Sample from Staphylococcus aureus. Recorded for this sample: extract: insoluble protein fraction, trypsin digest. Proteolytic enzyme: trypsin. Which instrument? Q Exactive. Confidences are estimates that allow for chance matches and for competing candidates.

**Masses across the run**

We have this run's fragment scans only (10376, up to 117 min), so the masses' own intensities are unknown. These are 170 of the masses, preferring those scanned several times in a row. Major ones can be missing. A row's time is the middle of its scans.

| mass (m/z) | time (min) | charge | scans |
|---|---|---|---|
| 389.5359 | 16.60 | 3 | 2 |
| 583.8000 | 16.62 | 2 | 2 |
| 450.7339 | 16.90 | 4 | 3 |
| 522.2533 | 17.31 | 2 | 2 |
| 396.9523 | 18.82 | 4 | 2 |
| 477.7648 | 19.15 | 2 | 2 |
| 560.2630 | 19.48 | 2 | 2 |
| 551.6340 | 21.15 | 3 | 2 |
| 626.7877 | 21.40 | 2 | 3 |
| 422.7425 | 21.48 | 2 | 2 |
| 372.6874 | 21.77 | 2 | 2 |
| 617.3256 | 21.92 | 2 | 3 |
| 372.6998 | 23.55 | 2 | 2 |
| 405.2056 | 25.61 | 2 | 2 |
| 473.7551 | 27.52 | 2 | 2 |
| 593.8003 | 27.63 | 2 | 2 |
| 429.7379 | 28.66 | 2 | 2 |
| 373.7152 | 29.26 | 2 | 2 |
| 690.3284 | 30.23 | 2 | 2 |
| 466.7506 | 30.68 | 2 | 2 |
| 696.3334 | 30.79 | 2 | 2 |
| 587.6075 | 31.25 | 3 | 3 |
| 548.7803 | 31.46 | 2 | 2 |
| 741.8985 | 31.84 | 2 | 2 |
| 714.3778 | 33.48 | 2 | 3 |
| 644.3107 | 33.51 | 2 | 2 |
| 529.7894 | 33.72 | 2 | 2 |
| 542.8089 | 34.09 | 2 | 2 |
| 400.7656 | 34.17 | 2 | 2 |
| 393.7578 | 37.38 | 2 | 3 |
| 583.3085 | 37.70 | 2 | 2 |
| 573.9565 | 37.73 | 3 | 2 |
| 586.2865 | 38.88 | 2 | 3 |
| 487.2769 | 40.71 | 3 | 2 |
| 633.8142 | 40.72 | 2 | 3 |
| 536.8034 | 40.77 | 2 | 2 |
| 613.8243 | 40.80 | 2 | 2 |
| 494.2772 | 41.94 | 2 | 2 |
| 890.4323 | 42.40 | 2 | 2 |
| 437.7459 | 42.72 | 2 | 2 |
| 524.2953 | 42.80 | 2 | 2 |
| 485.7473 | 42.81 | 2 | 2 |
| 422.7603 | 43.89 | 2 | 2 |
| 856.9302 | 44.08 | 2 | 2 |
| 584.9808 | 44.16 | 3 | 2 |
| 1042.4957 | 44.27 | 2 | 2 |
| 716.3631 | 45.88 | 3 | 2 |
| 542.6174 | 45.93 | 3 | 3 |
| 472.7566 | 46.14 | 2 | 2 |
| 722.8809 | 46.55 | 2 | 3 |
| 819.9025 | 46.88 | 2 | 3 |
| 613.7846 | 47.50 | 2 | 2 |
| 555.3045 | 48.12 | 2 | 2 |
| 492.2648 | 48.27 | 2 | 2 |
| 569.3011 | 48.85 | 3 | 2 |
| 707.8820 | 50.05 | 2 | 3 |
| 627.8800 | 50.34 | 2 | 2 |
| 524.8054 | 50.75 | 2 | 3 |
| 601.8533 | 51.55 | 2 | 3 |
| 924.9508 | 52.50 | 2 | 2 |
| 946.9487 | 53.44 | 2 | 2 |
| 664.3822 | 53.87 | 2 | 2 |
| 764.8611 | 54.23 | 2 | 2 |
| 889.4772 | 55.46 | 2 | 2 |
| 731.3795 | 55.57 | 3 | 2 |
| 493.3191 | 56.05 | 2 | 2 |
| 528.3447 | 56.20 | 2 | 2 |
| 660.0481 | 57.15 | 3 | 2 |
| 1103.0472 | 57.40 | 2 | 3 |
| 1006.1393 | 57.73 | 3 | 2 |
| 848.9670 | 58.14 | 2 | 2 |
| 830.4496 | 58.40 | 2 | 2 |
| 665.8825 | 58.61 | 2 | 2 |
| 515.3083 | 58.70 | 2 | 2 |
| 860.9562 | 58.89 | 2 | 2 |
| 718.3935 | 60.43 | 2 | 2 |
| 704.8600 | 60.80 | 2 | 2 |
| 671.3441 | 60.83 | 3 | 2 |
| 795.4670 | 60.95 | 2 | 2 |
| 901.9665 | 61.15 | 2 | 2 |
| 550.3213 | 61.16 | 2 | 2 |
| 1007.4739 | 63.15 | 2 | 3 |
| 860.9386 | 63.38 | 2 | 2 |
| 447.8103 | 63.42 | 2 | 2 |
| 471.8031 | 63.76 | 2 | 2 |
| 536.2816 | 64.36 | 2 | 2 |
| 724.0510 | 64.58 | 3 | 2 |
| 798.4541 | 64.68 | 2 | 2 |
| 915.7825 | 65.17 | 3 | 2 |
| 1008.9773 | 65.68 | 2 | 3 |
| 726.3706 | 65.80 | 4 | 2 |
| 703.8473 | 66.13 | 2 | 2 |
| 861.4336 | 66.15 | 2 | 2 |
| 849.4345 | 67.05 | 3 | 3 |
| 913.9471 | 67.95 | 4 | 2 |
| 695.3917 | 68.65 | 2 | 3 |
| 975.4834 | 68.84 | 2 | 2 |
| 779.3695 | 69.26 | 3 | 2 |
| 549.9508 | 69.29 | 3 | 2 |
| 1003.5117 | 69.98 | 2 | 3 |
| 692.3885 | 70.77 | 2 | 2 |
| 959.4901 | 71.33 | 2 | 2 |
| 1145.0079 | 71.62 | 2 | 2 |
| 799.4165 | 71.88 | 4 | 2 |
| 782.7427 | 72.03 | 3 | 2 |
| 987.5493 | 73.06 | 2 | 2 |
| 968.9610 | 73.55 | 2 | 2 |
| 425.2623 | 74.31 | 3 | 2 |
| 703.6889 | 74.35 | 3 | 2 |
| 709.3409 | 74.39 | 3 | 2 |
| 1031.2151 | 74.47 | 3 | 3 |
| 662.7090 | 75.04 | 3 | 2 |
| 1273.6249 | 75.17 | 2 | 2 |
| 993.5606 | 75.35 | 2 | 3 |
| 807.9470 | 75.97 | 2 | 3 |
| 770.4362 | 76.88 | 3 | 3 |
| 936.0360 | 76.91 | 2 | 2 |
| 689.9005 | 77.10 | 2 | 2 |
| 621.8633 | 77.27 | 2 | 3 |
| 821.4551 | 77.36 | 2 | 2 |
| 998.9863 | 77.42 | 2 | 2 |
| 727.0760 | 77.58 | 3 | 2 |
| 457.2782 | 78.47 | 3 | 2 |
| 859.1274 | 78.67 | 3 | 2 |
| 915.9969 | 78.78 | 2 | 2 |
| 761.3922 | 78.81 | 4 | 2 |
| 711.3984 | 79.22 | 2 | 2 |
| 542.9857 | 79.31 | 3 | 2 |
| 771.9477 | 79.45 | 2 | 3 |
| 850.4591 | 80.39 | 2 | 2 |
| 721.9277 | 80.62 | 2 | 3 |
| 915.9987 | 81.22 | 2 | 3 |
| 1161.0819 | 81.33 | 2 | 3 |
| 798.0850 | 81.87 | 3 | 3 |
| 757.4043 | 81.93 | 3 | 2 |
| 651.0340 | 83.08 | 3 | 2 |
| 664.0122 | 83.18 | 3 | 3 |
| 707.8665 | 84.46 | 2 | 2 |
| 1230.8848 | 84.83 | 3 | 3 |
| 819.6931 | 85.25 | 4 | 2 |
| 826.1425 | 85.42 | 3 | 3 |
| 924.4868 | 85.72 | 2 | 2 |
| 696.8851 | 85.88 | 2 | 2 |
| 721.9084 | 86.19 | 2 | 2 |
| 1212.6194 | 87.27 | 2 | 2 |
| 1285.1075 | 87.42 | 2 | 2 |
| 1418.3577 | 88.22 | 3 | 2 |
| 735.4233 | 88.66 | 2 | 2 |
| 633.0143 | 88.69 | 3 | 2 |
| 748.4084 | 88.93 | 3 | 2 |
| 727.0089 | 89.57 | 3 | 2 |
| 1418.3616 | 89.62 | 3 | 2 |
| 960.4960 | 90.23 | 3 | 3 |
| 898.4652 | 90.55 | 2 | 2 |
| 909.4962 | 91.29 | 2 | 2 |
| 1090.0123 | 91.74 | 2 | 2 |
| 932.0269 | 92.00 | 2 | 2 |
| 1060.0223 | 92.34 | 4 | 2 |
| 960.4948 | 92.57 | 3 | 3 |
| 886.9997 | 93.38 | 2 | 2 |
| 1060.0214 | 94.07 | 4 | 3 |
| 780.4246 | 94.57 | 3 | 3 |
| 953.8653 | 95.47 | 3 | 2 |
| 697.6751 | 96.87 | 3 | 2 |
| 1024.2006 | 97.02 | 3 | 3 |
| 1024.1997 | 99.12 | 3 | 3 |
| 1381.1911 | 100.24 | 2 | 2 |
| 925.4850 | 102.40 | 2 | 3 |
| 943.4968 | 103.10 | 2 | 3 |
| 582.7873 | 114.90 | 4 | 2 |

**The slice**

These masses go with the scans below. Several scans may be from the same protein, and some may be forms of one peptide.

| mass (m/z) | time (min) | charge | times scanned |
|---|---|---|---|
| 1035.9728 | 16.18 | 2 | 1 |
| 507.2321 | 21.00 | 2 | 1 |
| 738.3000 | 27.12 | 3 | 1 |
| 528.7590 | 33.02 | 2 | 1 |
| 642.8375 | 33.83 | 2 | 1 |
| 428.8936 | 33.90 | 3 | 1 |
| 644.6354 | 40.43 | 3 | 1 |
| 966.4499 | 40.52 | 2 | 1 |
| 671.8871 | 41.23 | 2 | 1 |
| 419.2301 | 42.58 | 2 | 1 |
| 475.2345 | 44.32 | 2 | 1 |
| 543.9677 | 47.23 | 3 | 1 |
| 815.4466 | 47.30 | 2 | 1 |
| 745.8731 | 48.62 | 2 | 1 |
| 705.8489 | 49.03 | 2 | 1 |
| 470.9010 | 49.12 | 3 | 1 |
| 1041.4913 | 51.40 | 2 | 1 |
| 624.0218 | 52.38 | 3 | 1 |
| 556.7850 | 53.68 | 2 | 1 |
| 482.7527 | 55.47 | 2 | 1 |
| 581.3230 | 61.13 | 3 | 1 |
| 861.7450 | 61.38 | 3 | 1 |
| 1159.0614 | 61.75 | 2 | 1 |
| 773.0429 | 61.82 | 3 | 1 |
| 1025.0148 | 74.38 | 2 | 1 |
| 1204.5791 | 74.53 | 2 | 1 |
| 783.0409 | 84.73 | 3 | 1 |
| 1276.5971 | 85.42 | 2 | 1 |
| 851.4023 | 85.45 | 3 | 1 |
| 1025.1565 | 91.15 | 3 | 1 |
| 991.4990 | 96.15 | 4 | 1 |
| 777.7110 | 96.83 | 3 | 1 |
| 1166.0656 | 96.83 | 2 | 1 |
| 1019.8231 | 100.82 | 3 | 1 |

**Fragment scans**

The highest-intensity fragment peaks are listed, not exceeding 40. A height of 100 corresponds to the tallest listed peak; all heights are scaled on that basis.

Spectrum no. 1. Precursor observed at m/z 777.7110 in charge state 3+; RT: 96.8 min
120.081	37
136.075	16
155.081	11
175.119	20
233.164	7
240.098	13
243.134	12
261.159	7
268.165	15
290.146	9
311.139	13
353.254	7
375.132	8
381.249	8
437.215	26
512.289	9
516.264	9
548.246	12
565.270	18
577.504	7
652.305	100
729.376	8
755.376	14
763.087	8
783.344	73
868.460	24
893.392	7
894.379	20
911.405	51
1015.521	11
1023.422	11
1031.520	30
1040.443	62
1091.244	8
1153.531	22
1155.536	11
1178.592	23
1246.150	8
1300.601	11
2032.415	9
Interpretation: GPLLMQDIYFLEQMSQFDR (0.99)
Identified fragments:
652.305  y5
783.344  y6
1040.443  y8
911.405  y7
120.081  immonium F
1031.520  b9
437.215  y3
868.460  b8
1178.592  b10
1153.531  y9
175.119  y1
894.379  y7-NH3
565.270  y4
136.075  immonium Y
268.165  b3
755.376  b7
311.139  int(YF)
548.246  y4-NH3
243.134  int(LE)
155.081  b2
1300.601  y10
1023.422  y8-NH3
290.146  y2
512.289  b5
375.132  int(MQD)
381.249  b4
893.392  y7-H2O
353.254  a4
233.164  int(FL-CO)
261.159  int(FL)

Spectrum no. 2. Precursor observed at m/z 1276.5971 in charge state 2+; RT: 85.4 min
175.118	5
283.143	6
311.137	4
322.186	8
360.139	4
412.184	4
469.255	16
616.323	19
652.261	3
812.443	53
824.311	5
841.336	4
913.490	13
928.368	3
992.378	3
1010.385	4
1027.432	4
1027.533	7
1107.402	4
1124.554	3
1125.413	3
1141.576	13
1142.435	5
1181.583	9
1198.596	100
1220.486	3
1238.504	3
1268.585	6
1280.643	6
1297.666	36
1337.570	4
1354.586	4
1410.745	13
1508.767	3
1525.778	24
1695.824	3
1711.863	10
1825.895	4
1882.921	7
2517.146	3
Interpretation: FYTEEGNWDLVGNNTPVFFFR (0.99)
Identified fragments:
1198.596  y10
812.443  y6
1297.666  y11
1525.778  y13
616.323  y4
469.255  y3
1410.745  y12
1141.576  y9
913.490  y7
1711.863  y14
322.186  y2
1027.533  y8
1882.921  y16
283.143  a2
1280.643  y11-NH3
175.118  y1
824.311  b7-NH3
1142.435  b9
1354.586  b11
1010.385  b8-NH3
311.137  b2
1337.570  b11-NH3
412.184  b3
841.336  b7
1825.895  y15
360.139  int(TEE)
1125.413  b9-NH3
1124.554  y9-NH3
1238.504  b10-NH3
652.261  b5-H2O

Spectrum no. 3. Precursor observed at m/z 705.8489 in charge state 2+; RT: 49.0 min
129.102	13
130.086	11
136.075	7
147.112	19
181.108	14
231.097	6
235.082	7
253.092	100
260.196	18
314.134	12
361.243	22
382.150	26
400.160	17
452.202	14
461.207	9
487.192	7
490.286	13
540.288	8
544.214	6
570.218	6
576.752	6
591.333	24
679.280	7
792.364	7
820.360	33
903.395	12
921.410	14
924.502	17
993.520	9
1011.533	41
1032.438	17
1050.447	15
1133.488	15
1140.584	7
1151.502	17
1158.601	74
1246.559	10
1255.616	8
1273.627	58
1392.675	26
Interpretation: HDFSGYITETLK (0.99)
Identified fragments:
253.092  b2
1158.601  y10
1273.627  y11
1011.533  y9
820.360  b7
382.150  b3-H2O
591.333  y5
361.243  y3
147.112  y1
260.196  y2
1032.438  b9-H2O
400.160  b3
924.502  y8
1151.502  b10
1133.488  b10-H2O
1050.447  b9
452.202  b8-H2O^2+
921.410  b8
490.286  y4
129.102  y1-H2O
903.395  b8-H2O
130.086  y1-NH3
1246.559  b11-H2O
993.520  y9-H2O
461.207  b8^2+
1255.616  y11-H2O
235.082  b2-H2O
136.075  immonium Y
1140.584  y10-H2O
487.192  b4
792.364  a7
544.214  b5
231.097  int(TE)

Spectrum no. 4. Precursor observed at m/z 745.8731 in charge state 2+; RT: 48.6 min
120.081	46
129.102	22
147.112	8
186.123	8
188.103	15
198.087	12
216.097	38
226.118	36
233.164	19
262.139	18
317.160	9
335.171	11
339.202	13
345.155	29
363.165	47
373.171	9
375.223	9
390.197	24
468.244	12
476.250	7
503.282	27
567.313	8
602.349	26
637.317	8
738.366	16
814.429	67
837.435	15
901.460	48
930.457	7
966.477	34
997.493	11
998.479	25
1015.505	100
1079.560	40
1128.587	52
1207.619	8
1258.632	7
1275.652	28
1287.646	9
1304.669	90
Interpretation: NTFINSPDVLNEK (0.90)
Identified fragments:
1015.505  y9
814.429  y7
1128.587  y10
901.460  y8
363.165  b3
120.081  immonium F
216.097  b2
345.155  b3-H2O
1275.652  y11
503.282  y4
602.349  y5
998.479  y9-NH3
390.197  y3
129.102  y1-H2O
188.103  a2
198.087  b2-H2O
335.171  a3
997.493  y9-H2O
373.171  y3-NH3
147.112  y1
1258.632  y11-NH3
476.250  b4
Another precursor seems to contribute: GKPQIEVTFDIDK [z=2] - b2 186.123, y2 262.139, y3 375.223, y5 637.317, y6 738.366, y7 837.435, y8 966.477, y9 1079.560, y10 1207.619, y11 1304.669

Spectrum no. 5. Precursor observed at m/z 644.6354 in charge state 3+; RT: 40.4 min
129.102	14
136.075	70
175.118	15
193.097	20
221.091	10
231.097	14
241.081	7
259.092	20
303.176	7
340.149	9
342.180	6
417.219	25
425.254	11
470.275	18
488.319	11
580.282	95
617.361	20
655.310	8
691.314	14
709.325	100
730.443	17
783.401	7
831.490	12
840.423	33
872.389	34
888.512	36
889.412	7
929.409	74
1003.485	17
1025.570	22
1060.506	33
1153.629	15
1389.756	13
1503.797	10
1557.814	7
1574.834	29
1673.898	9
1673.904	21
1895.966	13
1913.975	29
Interpretation: KPPFPTDGYGYEYNQR (0.99)
Identified fragments:
709.325  y5
580.282  y4
929.409  y7
136.075  immonium Y
872.389  y6
1060.506  b10
840.423  b8
417.219  y3
193.097  int(GY-CO)
470.275  b4
1003.485  b9
175.118  y1
691.314  y5-H2O
221.091  int(GY)
655.310  int(PPFPTD)
783.401  b7
303.176  y2
342.180  int(PPF)

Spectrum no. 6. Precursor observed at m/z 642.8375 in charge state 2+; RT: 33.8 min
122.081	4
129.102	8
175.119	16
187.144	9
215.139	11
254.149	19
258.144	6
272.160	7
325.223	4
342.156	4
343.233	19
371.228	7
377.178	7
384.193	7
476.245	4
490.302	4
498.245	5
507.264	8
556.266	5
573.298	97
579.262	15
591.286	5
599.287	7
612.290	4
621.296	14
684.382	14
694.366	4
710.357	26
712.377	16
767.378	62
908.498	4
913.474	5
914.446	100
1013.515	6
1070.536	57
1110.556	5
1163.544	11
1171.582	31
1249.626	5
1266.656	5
Interpretation: LTGVFGHPVSDR (0.99)
Identified fragments:
914.446  y8
573.298  y5
767.378  y7
1070.536  y10
1171.582  y11
710.357  y6
343.233  a4
254.149  b3-H2O
712.377  b7
175.119  y1
684.382  a7
215.139  b2
187.144  a2
507.264  y9^2+
384.193  y7^2+
371.228  b4
377.178  y3
272.160  b3
1013.515  y9
258.144  int(TGV)
1110.556  b11
556.266  y5-NH3
476.245  y4
342.156  int(FGH)
694.366  b7-H2O
908.498  b9

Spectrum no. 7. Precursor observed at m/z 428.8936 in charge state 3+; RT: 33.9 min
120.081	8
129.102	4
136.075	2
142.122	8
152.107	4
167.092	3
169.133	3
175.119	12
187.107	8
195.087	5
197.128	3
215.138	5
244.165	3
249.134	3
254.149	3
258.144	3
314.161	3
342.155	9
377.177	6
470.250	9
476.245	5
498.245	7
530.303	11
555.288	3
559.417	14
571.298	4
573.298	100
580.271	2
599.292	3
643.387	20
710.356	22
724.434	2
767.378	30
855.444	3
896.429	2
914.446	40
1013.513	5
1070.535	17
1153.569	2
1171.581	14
Same neutral mass as scan 6, at another charge and at about the same time. The peaks in common include that scan's y4, y5, y6, y7, y8, y9, y10 and y11.
Interpretation: LTGVFGHPVSDR (0.99)
Identified fragments:
573.298  y5
914.446  y8
767.378  y7
710.356  y6
1070.535  y10
1171.581  y11
175.119  y1
342.155  int(FGH)
187.107  int(VS)
120.081  immonium F
377.177  y3
476.245  y4
1013.513  y9
215.138  b2
195.087  int(GH)
258.144  int(TGV)
197.128  b2-H2O
254.149  b3-H2O
555.288  y5-H2O
167.092  int(GH-CO)
244.165  a3
1153.569  y11-H2O
896.429  y8-H2O

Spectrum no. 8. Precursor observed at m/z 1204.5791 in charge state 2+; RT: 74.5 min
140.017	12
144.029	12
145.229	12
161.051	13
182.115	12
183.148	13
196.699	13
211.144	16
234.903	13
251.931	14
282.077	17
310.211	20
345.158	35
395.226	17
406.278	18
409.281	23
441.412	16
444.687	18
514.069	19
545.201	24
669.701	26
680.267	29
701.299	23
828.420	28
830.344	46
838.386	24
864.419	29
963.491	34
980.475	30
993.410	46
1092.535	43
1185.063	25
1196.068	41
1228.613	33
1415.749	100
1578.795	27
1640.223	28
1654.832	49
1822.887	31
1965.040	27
Interpretation: VWYHDEYPLIEVGEFELNR (0.90)
Identified fragments:
1415.749  y12
830.344  b6
993.410  b7
1092.535  y9
1196.068  parent-NH3^2+
963.491  y8
1822.887  y15
980.475  y16^2+
864.419  y7
545.201  int(YHDE)
701.299  b5
211.144  int(PL)
183.148  int(PL-CO)

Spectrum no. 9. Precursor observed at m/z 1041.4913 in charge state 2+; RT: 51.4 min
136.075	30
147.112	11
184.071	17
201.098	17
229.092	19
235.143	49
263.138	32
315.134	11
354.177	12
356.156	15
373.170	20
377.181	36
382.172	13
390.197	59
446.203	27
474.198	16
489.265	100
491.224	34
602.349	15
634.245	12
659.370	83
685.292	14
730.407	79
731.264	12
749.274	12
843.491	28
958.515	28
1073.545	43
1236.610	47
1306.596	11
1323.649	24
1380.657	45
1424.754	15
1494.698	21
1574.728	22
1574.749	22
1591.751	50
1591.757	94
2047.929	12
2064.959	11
Interpretation: YVNNPNGSYDDIAGIVNEK (0.99)
Identified fragments:
489.265  y4
1591.757  y15
659.370  y6
730.407  y7
390.197  y3
235.143  a2
1236.610  y11
1380.657  y13
1073.545  y10
377.181  b3
491.224  b4
263.138  b2
136.075  immonium Y
843.491  y8
958.515  y9
1323.649  y12
1574.728  y15-NH3
1494.698  y14
373.170  y3-NH3
229.092  int(NN)
201.098  int(NN-CO)
474.198  b4-NH3
356.156  int(PNGS)
602.349  y5
685.292  b6-NH3
634.245  int(PNGSYD)
147.112  y1

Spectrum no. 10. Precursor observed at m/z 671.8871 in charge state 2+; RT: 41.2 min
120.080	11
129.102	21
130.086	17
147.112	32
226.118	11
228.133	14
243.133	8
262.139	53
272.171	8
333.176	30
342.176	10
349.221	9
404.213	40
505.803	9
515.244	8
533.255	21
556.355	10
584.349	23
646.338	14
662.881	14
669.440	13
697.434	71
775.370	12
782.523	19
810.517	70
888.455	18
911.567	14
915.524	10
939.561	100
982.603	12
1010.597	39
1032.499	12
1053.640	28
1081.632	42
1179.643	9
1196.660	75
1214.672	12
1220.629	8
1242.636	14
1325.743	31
Interpretation: RLNSIIIEAADK (0.99)
Identified fragments:
939.561  b8
1196.660  b11
697.434  b6
810.517  b7
262.139  y2
1081.632  b10
404.213  y4
1010.597  b9
147.112  y1
333.176  y3
1053.640  a10
584.349  b5
129.102  y1-H2O
533.255  y5
782.523  a7
130.086  y1-NH3
646.338  y6
228.133  int(LN)
662.881  parent-H2O^2+
911.567  a8
669.440  a6
982.603  a9
556.355  a5
1179.643  b11-NH3
505.803  b9^2+
349.221  b6^2+
243.133  int(IE)
515.244  y5-H2O

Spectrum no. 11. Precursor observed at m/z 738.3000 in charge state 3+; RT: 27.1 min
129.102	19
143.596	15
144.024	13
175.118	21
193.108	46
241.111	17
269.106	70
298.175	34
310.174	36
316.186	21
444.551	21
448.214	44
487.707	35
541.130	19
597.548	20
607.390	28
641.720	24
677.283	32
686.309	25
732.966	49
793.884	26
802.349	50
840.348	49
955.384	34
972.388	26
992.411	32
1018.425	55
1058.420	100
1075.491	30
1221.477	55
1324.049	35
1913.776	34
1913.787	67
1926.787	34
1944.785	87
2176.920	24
Interpretation: HMHGFGSHTYSMYNDSGER (0.90)
Identified fragments:
1058.420  y9
1944.785  y17
269.106  b2
1221.477  y10
840.348  y7
448.214  y4
487.707  b9-H2O^2+
1926.787  y17-H2O
992.411  b9
677.283  y6
175.118  y1
241.111  a2

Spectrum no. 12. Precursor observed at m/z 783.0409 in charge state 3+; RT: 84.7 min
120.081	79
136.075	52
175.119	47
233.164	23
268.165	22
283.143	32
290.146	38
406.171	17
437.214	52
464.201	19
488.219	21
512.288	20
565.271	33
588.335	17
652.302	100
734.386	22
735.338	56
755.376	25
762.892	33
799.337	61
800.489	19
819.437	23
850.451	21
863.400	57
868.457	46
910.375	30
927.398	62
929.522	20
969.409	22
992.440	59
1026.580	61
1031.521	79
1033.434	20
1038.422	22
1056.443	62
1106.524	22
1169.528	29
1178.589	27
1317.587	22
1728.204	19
Compared with scan 1, the neutral mass is about 15.99 Da heavier. Recurring here: scan 1's b8, b9, b10, y1, y2, y3, y4 and y5. Shifted by that mass: that scan's y6 to 799.337, y7 to 927.398, y8 to 1056.443, y9 to 1169.528.
Interpretation: GPLLMQDIYFLEQM(ox)SQFDR (0.99)
Identified fragments:
652.302  y5
120.081  immonium F
1031.521  b9
1056.443  y8
927.398  y7
799.337  y6
992.440  y8-CH4SO
863.400  y7-CH4SO
735.338  y6-CH4SO
437.214  y3
136.075  immonium Y
175.119  y1
868.457  b8
290.146  y2
565.271  y4
283.143  y4^2+
910.375  y7-NH3
1169.528  y9
1178.589  b10
755.376  b7
268.165  b3
1038.422  y8-H2O
488.219  int(LMQD)
850.451  b8-H2O
512.288  b5
464.201  y7^2+

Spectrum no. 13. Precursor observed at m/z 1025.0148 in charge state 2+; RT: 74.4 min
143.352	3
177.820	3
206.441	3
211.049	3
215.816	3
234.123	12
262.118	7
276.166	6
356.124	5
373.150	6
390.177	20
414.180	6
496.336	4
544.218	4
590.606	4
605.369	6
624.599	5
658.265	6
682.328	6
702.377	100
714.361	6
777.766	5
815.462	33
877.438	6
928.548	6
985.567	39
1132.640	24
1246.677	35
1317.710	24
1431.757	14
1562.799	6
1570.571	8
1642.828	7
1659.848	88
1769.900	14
Interpretation: NFQPMNANFGLLPSLETR (0.99)
Identified fragments:
702.377  y6
1659.848  y15
985.567  y9
1246.677  y11
815.462  y7
1317.710  y12
1132.640  y10
390.177  b3
1769.900  y16-H2O
1431.757  y13
234.123  a2
262.118  b2
1642.828  y15-NH3
1562.799  y14
373.150  b3-NH3
928.548  y8
414.180  int(PMNA)
276.166  y2

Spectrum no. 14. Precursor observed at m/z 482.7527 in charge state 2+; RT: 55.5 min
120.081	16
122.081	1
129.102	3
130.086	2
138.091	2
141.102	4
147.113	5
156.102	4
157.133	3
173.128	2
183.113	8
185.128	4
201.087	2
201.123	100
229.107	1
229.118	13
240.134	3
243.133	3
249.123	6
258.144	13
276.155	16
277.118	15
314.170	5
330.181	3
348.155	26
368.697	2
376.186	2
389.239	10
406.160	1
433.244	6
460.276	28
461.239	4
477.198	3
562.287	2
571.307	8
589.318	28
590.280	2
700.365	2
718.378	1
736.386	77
Interpretation: DLFEAIEK (0.99)
Identified fragments:
201.123  a2
736.386  y6
460.276  y4
589.318  y5
348.155  int(FEA)
120.081  immonium F
276.155  y2
277.118  int(FE)
258.144  y2-H2O
229.118  b2
389.239  y3
571.307  y5-H2O
249.123  int(FE-CO)
147.113  y1
314.170  int(EAI)
461.239  int(LFEA)
185.128  int(AI)
129.102  y1-H2O
157.133  int(AI-CO)
243.133  int(IE)
201.087  int(EA)
368.697  y6^2+
130.086  y1-NH3
376.186  b3
718.378  y6-H2O

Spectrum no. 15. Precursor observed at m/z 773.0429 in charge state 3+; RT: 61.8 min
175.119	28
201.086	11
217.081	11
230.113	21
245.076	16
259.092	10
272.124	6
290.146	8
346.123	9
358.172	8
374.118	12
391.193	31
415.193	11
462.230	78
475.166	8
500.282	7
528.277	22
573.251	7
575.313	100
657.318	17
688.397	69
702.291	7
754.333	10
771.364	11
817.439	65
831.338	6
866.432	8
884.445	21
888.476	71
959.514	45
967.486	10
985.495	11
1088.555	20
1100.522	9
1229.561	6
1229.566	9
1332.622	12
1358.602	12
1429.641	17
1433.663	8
Interpretation: TQQGIENLTDEEAAEIIATDR (0.99)
Identified fragments:
575.313  y5
462.230  y4
888.476  y8
688.397  y6
817.439  y7
959.514  y9
391.193  y3
175.119  y1
528.277  b5
230.113  b2
884.445  b8
1088.555  y10
1429.641  b13
657.318  b6
245.076  int(DE)
1332.622  y12
1358.602  b12
374.118  int(DEE)
201.086  int(EA)
771.364  b7
985.495  b9
217.081  int(TD)
415.193  b4
259.092  int(EE)
754.333  b7-NH3
967.486  b9-H2O
1229.566  b11
1100.522  b10
346.123  int(TDE)
290.146  y2
475.166  int(TDEE)
866.432  b8-H2O
358.172  b3
1433.663  y13
500.282  a5
272.124  int(EAA)

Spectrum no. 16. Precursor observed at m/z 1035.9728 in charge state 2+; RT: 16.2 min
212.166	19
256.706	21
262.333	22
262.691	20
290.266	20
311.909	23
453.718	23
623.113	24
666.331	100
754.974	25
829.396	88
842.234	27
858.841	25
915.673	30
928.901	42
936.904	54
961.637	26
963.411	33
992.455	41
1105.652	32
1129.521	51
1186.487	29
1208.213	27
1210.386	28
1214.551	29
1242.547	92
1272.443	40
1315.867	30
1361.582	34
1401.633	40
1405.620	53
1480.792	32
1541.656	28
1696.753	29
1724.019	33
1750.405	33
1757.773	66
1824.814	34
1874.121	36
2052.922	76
Interpretation: VVDNNQGGGTHYYPNNHGK (0.90)
Identified fragments:
666.331  y6
1242.547  b12
829.396  y7
1757.773  y16
936.904  y17^2+
1405.620  b13
1129.521  y9
992.455  y8
1401.633  y13
1214.551  a12

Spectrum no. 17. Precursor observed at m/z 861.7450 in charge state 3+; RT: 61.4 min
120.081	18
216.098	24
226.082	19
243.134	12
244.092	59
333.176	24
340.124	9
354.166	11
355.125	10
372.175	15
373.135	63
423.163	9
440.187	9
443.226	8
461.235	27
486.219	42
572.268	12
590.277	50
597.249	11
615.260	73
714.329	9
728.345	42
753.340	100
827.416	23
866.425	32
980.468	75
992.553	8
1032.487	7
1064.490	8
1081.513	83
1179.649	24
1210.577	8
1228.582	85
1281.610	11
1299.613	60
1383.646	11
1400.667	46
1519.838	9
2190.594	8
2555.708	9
Interpretation: NEELEIVNNQTAFTNLYEQGEK (0.99)
Identified fragments:
753.340  y6
1228.582  y10
1081.513  y9
980.468  y8
615.260  b5
373.135  b3
1299.613  y11
244.092  b2
590.277  y5
1400.667  y12
486.219  b4
728.345  b6
866.425  y7
461.235  y4
333.176  y3
216.098  a2
827.416  b7
226.082  b2-H2O
120.081  immonium F
372.175  int(EEL)
572.268  y5-H2O
243.134  int(EL)
1281.610  y11-H2O
354.166  int(EEL-H2O)
597.249  b5-H2O
1383.646  y12-NH3
355.125  b3-H2O
443.226  y4-H2O
1210.577  y10-H2O
1064.490  y9-NH3

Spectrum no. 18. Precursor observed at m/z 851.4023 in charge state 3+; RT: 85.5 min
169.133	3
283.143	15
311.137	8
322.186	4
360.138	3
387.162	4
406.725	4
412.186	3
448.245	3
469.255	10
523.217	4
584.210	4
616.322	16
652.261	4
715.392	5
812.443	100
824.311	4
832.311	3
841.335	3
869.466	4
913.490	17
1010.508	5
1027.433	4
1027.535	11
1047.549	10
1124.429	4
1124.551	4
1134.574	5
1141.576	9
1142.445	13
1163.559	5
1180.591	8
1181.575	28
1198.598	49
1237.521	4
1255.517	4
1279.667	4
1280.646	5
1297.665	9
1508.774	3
Same neutral mass as scan 2, in a different charge state and at about the same time. Shared peaks include scan 2's y3, y4, y6, y7, y8, y9, y10 and y11.
Interpretation: FYTEEGNWDLVGNNTPVFFFR (0.99)
Identified fragments:
812.443  y6
1198.598  y10
1181.575  y10-NH3
913.490  y7
616.322  y4
283.143  a2
1142.445  b9
1027.535  y8
469.255  y3
1297.665  y11
1141.576  y9
311.137  b2
1180.591  y10-H2O
715.392  y5
1280.646  y11-NH3
1010.508  y8-NH3
1124.551  y9-NH3
387.162  int(GNNT)
406.725  y6^2+
652.261  b5-H2O
824.311  b7-NH3
1237.521  b10-H2O
1124.429  b9-H2O
1255.517  b10
523.217  b4-H2O
322.186  y2
360.138  int(TEE)
841.335  b7
448.245  y7-H2O^2+
412.186  b3

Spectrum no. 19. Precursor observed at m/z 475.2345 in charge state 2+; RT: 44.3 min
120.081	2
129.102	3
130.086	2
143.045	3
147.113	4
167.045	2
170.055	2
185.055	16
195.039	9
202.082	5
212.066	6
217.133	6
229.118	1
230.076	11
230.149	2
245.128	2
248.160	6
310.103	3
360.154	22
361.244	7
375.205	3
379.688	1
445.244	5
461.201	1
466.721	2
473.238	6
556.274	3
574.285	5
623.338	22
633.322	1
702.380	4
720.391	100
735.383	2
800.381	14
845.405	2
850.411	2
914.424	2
Interpretation: DNPFDLTK (0.99)
Identified fragments:
720.391  y6
360.154  int(PFD)
623.338  y5
230.076  b2
361.244  y3
248.160  y2
473.238  int(PFDL)
217.133  int(PF-CO)
212.066  b2-H2O
202.082  a2
574.285  int(PFDLT)
147.113  y1
702.380  y6-H2O
310.103  b3-NH3
129.102  y1-H2O
245.128  int(PF)
130.086  y1-NH3
230.149  y2-H2O
120.081  immonium F
466.721  parent-NH3^2+
229.118  int(DL)

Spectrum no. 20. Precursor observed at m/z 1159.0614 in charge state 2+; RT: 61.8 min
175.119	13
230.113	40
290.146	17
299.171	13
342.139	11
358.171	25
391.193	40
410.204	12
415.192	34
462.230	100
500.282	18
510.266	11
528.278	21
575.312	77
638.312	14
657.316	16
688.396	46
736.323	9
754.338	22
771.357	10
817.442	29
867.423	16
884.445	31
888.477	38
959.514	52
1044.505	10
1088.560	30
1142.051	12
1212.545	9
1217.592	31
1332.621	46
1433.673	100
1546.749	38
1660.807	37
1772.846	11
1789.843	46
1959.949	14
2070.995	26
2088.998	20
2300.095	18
Same neutral mass as scan 15, in a different charge state and at about the same time. The peaks in common include scan 15's y5, y6, y7, y8, y9, y10, y12 and y13.
Interpretation: TQQGIENLTDEEAAEIIATDR (0.99)
Identified fragments:
1433.673  y13
462.230  y4
575.312  y5
959.514  y9
688.396  y6
1332.621  y12
1789.843  y16
230.113  b2
391.193  y3
888.477  y8
1546.749  y14
1660.807  y15
415.192  b4
884.445  b8
1217.592  y11
1088.560  y10
817.442  y7
2070.995  y19-NH3
358.171  b3
754.338  b7-NH3
528.278  b5
500.282  a5
290.146  y2
867.423  b8-NH3
657.316  b6
1959.949  y18
175.119  y1
299.171  int(QGI)
510.266  b5-H2O
771.357  b7
1044.505  y19^2+
1212.545  b11-NH3

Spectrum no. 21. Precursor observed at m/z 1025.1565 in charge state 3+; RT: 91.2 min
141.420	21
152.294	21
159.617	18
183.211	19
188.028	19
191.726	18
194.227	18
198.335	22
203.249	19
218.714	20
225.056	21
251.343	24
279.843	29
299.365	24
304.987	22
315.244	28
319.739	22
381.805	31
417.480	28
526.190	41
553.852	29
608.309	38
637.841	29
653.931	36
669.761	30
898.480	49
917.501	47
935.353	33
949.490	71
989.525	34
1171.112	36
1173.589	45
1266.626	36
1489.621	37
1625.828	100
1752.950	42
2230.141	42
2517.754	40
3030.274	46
Interpretation: DAQNNWDFWTGLPEALHQVTILM(ox)SDR (0.60)
Identified fragments:
1625.828  y14
898.480  y16^2+
2230.141  y19
526.190  b5-NH3
608.309  y10^2+
1266.626  b22-H2O^2+

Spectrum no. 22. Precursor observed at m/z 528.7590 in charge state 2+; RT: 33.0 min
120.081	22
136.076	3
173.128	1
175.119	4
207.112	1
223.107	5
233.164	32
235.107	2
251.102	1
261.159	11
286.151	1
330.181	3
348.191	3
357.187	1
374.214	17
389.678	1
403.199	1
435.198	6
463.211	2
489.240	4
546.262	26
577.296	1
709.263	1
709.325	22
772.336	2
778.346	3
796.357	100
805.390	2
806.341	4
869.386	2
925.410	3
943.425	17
Interpretation: LFSYGDAQR (0.99)
Identified fragments:
796.357  y7
233.164  a2
546.262  y5
709.325  y6
120.081  immonium F
374.214  y3
943.425  y8
261.159  b2
223.107  int(SY-CO)
489.240  y4
175.119  y1
778.346  y7-H2O
330.181  b3-H2O
348.191  b3
925.410  y8-H2O
136.076  immonium Y
235.107  int(FS)
463.211  y8-H2O^2+
389.678  y7-H2O^2+
286.151  y2-NH3
207.112  int(FS-CO)
357.187  y3-NH3
251.102  int(SY)

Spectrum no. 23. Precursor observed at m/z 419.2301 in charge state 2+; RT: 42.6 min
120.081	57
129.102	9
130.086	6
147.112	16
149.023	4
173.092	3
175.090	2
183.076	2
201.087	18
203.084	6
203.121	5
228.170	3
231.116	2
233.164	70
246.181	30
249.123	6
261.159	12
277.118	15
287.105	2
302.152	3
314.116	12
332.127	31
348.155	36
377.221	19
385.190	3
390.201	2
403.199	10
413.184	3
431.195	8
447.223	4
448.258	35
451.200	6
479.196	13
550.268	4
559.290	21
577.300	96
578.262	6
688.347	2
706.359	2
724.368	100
Interpretation: LFEAMVK (0.99)
Identified fragments:
724.368  y6
577.300  y5
233.164  a2
120.081  immonium F
348.155  int(FEA)
448.258  y4
332.127  int(EAM)
246.181  y2
559.290  y5-H2O
377.221  y3
201.087  int(EA)
147.112  y1
277.118  int(FE)
479.196  int(FEAM)
261.159  b2
314.116  int(EAM-H2O)
129.102  y1-H2O
431.195  int(EAMV)
203.084  int(AM)
249.123  int(FE-CO)
130.086  y1-NH3
203.121  int(MV-CO)
302.152  int(AMV)
228.170  y2-H2O
173.092  int(EA-CO)
183.076  int(EA-H2O)
706.359  y6-H2O
231.116  int(MV)
390.201  b3
175.090  int(AM-CO)

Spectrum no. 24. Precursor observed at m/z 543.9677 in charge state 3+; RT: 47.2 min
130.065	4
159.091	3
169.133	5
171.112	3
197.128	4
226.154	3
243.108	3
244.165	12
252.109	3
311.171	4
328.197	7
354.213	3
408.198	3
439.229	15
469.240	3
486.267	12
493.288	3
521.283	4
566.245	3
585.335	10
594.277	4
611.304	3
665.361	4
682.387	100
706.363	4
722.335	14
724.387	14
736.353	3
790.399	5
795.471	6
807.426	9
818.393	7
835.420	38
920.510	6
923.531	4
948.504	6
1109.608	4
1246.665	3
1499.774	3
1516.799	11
Interpretation: LGVNHWQIPVNQPK (0.99)
Identified fragments:
682.387  y6
835.420  b7
439.229  int(PVNQ)
486.267  y4
244.165  y2
1516.799  y13
585.335  y5
807.426  a7
818.393  b7-NH3
920.510  a8
948.504  b8
795.471  y7
169.133  int(PV-CO)
197.128  int(PV)
665.361  y6-NH3
311.171  int(PVN)
521.283  b5
1109.608  y9
923.531  y8
469.240  y4-NH3
354.213  y3-H2O
252.109  int(NH)
1499.774  y13-NH3
408.198  int(GVNH)
243.108  int(NQ)
1246.665  y10
171.112  b2
159.091  immonium W
566.245  int(NHWQ)
493.288  a5
226.154  y2-H2O

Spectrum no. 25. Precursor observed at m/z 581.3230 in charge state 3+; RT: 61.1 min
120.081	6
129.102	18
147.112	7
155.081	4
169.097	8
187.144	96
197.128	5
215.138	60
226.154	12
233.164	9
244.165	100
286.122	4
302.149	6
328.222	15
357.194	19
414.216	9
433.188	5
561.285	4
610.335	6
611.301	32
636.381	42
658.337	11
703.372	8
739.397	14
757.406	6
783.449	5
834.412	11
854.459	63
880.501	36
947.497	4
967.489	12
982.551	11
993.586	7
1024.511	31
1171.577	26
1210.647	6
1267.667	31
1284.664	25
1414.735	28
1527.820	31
Interpretation: TLLFGPMKPVGLEDPK (0.99)
Identified fragments:
244.165  y2
187.144  a2
854.459  y8
215.138  b2
611.301  int(PVGLED)
1527.820  y14
1267.667  y12
1414.735  y13
357.194  int(PMK)
129.102  y1-H2O
328.222  b3
739.397  y7-H2O
226.154  y2-H2O
982.551  y9
658.337  y6
414.216  int(GPMK)
147.112  y1
757.406  y7
1210.647  y11
302.149  int(FGP)
120.081  immonium F
610.335  int(PMKPVG)
433.188  int(FGPM)
197.128  b2-H2O
155.081  int(GP)
286.122  int(GPM)

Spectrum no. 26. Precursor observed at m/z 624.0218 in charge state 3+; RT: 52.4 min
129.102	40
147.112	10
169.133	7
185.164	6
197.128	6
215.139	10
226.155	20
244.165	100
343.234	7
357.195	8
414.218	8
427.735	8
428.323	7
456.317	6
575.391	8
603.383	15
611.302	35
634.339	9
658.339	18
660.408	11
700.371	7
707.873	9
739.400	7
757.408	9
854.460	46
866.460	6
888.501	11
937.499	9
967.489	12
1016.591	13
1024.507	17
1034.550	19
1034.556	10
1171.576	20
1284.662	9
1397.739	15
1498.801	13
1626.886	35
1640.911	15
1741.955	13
Compared with scan 25, this peptide measures about 128.10 Da heavier. Recurring here: scan 25's y1, y2, y6, y7 and y8. Moved by the same mass: that scan's b2 to 343.234 (b3 here), b3 to 456.317 (b4 here).
Interpretation: KTLLFGPMKPVGLEDPK (0.99)
Identified fragments:
244.165  y2
854.460  y8
129.102  y1-H2O
1626.886  b15
611.302  int(PVGLED)
226.155  y2-H2O
658.339  y6
1640.911  y15
603.383  b5
1741.955  y16
1016.591  b9
888.501  b8
660.408  b6
147.112  y1
215.139  int(TL)
757.408  y7
707.873  y13^2+
634.339  y12^2+
575.391  a5
427.735  y8^2+
357.195  int(PMK)
414.218  int(GPMK)
169.133  int(PV-CO)
343.234  b3
739.400  y7-H2O
428.323  a4
197.128  int(PV)
456.317  b4

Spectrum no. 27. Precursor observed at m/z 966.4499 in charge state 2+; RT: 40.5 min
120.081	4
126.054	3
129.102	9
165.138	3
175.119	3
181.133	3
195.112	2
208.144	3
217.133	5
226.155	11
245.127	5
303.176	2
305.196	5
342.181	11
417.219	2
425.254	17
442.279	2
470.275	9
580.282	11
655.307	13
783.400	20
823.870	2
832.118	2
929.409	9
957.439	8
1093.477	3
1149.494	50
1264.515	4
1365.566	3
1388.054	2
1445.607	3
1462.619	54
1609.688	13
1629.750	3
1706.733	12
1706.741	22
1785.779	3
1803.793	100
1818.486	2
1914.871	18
The same neutral mass as scan 5, at another charge and at about the same time. Recurring here: scan 5's b4, b7, y1, y2, y3, y4 and y7.
Interpretation: KPPFPTDGYGYEYNQR (0.99)
Identified fragments:
1803.793  y15
1462.619  y12
1149.494  y9
1706.741  y14
783.400  b7
655.307  int(PPFPTD)
1609.688  y13
226.155  b2
342.181  int(PPF)
580.282  y4
929.409  y7
470.275  b4
957.439  parent-H2O^2+
305.196  b3-H2O
245.127  int(PF)
217.133  int(PF-CO)
120.081  immonium F
1264.515  y10
208.144  b2-H2O
175.119  y1
1365.566  y11
1785.779  y15-H2O
417.219  y3
195.112  int(PP)
303.176  y2
442.279  a4

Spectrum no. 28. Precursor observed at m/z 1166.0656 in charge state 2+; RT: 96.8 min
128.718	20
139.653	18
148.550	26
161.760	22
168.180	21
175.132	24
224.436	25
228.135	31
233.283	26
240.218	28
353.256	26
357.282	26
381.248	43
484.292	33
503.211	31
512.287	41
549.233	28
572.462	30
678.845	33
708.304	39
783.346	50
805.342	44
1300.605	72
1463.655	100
The same neutral mass as scan 1, in a different charge state and at about the same time. The peaks in common include that scan's b4, b5, y6 and y10.
Interpretation: GPLLMQDIYFLEQMSQFDR (0.90)
Identified fragments:
1463.655  y11
1300.605  y10
783.346  y6
381.248  b4
512.287  b5
484.292  a5
353.256  a4

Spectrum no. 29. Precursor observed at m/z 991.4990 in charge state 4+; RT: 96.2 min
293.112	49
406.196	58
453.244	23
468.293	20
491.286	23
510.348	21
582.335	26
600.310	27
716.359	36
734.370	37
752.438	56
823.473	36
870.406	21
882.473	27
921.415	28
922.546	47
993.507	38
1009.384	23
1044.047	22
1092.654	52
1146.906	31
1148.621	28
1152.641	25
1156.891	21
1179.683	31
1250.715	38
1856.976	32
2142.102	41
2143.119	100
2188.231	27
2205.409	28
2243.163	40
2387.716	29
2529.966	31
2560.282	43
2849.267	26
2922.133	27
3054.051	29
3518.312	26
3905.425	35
Interpretation: YELISQPNIQFAGQMTGVEGYVESAASGLVAGINLAHK (0.90)
Identified fragments:
2143.119  y22 isotope
406.196  b3
752.438  y7
1092.654  y11
293.112  b2
922.546  y9
2142.102  y22
2243.163  y23
993.507  y20^2+
1250.715  y13
734.370  b6
716.359  b6-H2O
823.473  y8
1856.976  y19
1179.683  y12
600.310  int(PNIQF)
582.335  y5
453.244  int(QPNI)
468.293  y4

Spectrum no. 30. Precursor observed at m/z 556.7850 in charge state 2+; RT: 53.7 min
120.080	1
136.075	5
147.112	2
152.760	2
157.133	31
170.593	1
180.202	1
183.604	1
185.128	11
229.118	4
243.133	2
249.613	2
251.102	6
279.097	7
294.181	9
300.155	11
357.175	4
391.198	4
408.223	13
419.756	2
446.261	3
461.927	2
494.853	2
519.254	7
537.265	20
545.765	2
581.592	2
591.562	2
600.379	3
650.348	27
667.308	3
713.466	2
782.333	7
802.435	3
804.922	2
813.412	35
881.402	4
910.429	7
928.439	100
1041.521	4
Interpretation: ALDYLENFK (0.99)
Identified fragments:
928.439  y7
813.412  y6
157.133  a2
650.348  y5
537.265  y4
408.223  y3
185.128  b2
300.155  b3
294.181  y2
519.254  y4-H2O
910.429  y7-H2O
279.097  int(DY)
251.102  int(DY-CO)
136.075  immonium Y
357.175  int(LEN)
1041.521  y8
229.118  int(LD)
391.198  y3-NH3
243.133  int(LE)
147.112  y1
120.080  immonium F

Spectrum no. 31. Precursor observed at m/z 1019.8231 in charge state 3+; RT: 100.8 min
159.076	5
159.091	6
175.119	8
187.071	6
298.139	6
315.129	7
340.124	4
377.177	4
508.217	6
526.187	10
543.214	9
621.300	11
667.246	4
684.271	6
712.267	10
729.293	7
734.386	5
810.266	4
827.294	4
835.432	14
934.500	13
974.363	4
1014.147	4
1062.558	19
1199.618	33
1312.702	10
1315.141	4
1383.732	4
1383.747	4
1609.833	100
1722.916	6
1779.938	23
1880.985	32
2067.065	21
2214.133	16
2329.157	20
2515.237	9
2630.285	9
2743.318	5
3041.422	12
Interpretation: DAQNNWDFWTGLPEALHQVTILMSDR (0.99)
Identified fragments:
1609.833  y14
1199.618  y10
1880.985  y17
1779.938  y16
2067.065  y18
2329.157  y20
1062.558  y9
2214.133  y19
835.432  y7
934.500  y8
621.300  y5
526.187  b5-NH3
712.267  b6-NH3
1312.702  y11
2515.237  y21
543.214  b5
175.119  y1
315.129  b3
729.293  b6
159.091  immonium W
187.071  b2
298.139  int(PEA)
508.217  y4
1722.916  y15
159.076  a2
2743.318  y23
734.386  y6
974.363  b8-NH3
1315.141  y22^2+
827.294  b7-NH3
377.177  y3
1014.147  parent-NH3^3+
1383.747  y12

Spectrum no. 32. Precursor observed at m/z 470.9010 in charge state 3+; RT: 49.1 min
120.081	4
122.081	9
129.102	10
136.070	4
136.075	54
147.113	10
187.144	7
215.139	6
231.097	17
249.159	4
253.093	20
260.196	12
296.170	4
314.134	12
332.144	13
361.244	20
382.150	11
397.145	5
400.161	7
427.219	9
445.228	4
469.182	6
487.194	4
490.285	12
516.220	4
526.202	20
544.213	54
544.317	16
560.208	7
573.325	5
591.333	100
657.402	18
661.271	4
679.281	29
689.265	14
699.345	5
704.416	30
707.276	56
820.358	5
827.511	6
The same neutral mass as scan 3, in a different charge state and at about the same time. Shared peaks include that scan's b4, b5, b7, y1, y2, y3, y4 and y5.
Interpretation: HDFSGYITETLK (0.99)
Identified fragments:
591.333  y5
707.276  b6
544.213  b5
136.075  immonium Y
704.416  y6
679.281  a6
253.093  b2
361.244  y3
526.202  b5-H2O
231.097  int(TE)
689.265  b6-H2O
332.144  int(TET)
490.285  y4
260.196  y2
314.134  int(TET-H2O)
382.150  b3-H2O
129.102  y1-H2O
147.113  y1
187.144  int(IT-CO)
400.161  b3
215.139  int(IT)
469.182  b4-H2O
573.325  y5-H2O
820.358  b7
516.220  a5
296.170  y5^2+
120.081  immonium F
487.194  b4
445.228  int(ITET)

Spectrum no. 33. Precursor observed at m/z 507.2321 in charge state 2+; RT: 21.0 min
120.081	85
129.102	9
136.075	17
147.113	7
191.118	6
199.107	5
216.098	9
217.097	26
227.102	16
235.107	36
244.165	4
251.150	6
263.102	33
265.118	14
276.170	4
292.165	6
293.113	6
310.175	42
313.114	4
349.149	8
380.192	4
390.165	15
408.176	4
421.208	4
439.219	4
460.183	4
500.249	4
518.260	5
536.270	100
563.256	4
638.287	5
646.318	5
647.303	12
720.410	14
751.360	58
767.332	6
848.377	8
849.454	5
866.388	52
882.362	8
Interpretation: FDSQPEYK (0.99)
Identified fragments:
536.270  y4
120.081  immonium F
751.360  y6
866.388  y7
310.175  y2
235.107  a2
263.102  b2
136.075  immonium Y
227.102  int(PE)
390.165  int(PEY)
265.118  int(EY-CO)
647.303  y5-NH3
129.102  y1-H2O
216.098  int(SQ)
848.377  y7-H2O
147.113  y1
293.113  int(EY)
292.165  y2-H2O
646.318  y5-H2O
518.260  y4-H2O
199.107  int(PE-CO)
421.208  y3-H2O
460.183  b4-H2O
439.219  y3

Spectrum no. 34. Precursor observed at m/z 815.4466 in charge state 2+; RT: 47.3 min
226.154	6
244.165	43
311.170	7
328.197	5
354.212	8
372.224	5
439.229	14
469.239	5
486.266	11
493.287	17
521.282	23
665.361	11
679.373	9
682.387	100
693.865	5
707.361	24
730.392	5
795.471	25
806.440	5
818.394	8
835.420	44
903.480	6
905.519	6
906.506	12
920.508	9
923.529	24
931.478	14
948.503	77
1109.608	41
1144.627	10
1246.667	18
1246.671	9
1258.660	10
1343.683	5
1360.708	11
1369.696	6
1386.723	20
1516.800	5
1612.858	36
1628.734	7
Same neutral mass as scan 24, at another charge and at about the same time. Recurring here: that scan's y2, y4, y6, y7, y8, y9, y10 and y13.
Interpretation: LGVNHWQIPVNQPK (0.99)
Identified fragments:
682.387  y6
948.503  b8
835.420  b7
244.165  y2
1109.608  y9
795.471  y7
923.529  y8
707.361  b6
521.282  b5
1386.723  b12
493.287  a5
439.229  int(PVNQ)
931.478  b8-NH3
906.506  y8-NH3
665.361  y6-NH3
486.266  y4
1360.708  y11
1258.660  b11
1144.627  b10
920.508  a8
1246.671  y10
354.212  y3-H2O
818.394  b7-NH3
311.170  int(PVN)
226.154  y2-H2O
1369.696  b12-NH3
469.239  y4-NH3
1516.800  y13
806.440  parent-H2O^2+
1343.683  y11-NH3
693.865  b12^2+
372.224  y3
730.392  y12^2+

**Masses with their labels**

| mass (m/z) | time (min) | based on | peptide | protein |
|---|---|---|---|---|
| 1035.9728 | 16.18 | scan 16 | VVDNNQGGGTHYYPNNHGK | katA (or a close relative) |
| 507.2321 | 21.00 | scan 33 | FDSQPEYK | katA (or a close relative) |
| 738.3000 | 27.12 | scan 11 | HMHGFGSHTYSMYNDSGER | katA (or a close relative) |
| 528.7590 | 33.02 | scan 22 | LFSYGDAQR | katA (or a close relative) |
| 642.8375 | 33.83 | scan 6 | LTGVFGHPVSDR | katA (or a close relative) |
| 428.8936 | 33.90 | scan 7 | LTGVFGHPVSDR | katA (or a close relative) |
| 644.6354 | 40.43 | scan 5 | KPPFPTDGYGYEYNQR | katA (or a close relative) |
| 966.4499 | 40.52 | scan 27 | KPPFPTDGYGYEYNQR | katA (or a close relative) |
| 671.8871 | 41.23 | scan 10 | RLNSIIIEAADK | trmFO |
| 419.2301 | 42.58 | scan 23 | LFEAMVK | purQ |
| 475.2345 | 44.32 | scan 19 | DNPFDLTK | katA (or a close relative) |
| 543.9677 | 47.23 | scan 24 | LGVNHWQIPVNQPK | katA (or a close relative) |
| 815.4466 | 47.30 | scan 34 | LGVNHWQIPVNQPK | katA (or a close relative) |
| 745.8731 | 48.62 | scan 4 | NTFINSPDVLNEK | trmFO |
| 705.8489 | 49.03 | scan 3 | HDFSGYITETLK | trmFO |
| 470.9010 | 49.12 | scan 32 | HDFSGYITETLK | trmFO |
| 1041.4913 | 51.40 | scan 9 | YVNNPNGSYDDIAGIVNEK | purQ |
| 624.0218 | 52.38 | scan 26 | KTLLFGPMKPVGLEDPK | trmFO |
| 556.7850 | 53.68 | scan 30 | ALDYLENFK | trmFO |
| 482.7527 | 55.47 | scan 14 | DLFEAIEK | katA (or a close relative) |
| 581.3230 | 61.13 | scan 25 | TLLFGPMKPVGLEDPK | trmFO |
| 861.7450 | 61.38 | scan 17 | NEELEIVNNQTAFTNLYEQGEK | purQ |
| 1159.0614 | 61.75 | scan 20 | TQQGIENLTDEEAAEIIATDR | katA |
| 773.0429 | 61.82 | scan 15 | TQQGIENLTDEEAAEIIATDR | katA |
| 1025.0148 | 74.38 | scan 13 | NFQPMNANFGLLPSLETR | trmFO |
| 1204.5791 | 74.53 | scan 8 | VWYHDEYPLIEVGEFELNR | katA (or a close relative) |
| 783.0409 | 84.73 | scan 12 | GPLLMQDIYFLEQM(ox)SQFDR | katA (or a close relative) |
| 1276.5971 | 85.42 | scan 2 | FYTEEGNWDLVGNNTPVFFFR | katA (or a close relative) |
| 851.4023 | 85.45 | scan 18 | FYTEEGNWDLVGNNTPVFFFR | katA (or a close relative) |
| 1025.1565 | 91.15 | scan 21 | DAQNNWDFWTGLPEALHQVTILM(ox)SDR (uncertain) | katA (or a close relative), if the peptide is right |
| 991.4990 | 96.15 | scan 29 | YELISQPNIQFAGQMTGVEGYVESAASGLVAGINLAHK | trmFO |
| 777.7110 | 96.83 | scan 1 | GPLLMQDIYFLEQMSQFDR | katA (or a close relative) |
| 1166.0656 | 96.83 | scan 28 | GPLLMQDIYFLEQMSQFDR | katA (or a close relative) |
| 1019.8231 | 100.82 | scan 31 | DAQNNWDFWTGLPEALHQVTILMSDR | katA (or a close relative) |

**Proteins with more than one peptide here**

- Scans 1, 2, 5, 6, 7, 8, 11, 12, 14, 15, 16, 18, 19, 20, 22, 24, 27, 28, 31, 33 and 34: 14 peptides of Catalase (katA, Q99UE2). These scans cover residues 8-19, 29-47, 117-137, 159-184, 192-210, 219-239, 245-252, 275-301, 336-344, 347-360 and 378-420 of its 505 residues. 13 of the peptides could also come from a close relative. Scan 21 may belong here too.
- Scans 3, 4, 10, 13, 25, 26, 29, 30 and 32: 8 peptides of Methylenetetrahydrofolate--tRNA-(uracil-5-)-methyltransferase TrmFO (trmFO, P64234). These scans cover residues 74-85, 99-110, 237-253, 312-362, 392-409 and 424-432 of its 435 residues.
- Scans 9, 17 and 23: 3 peptides of Phosphoribosylformylglycinamidine synthase subunit PurQ (purQ, P65904). These scans cover residues 113-134, 166-184 and 210-216 of its 223 residues.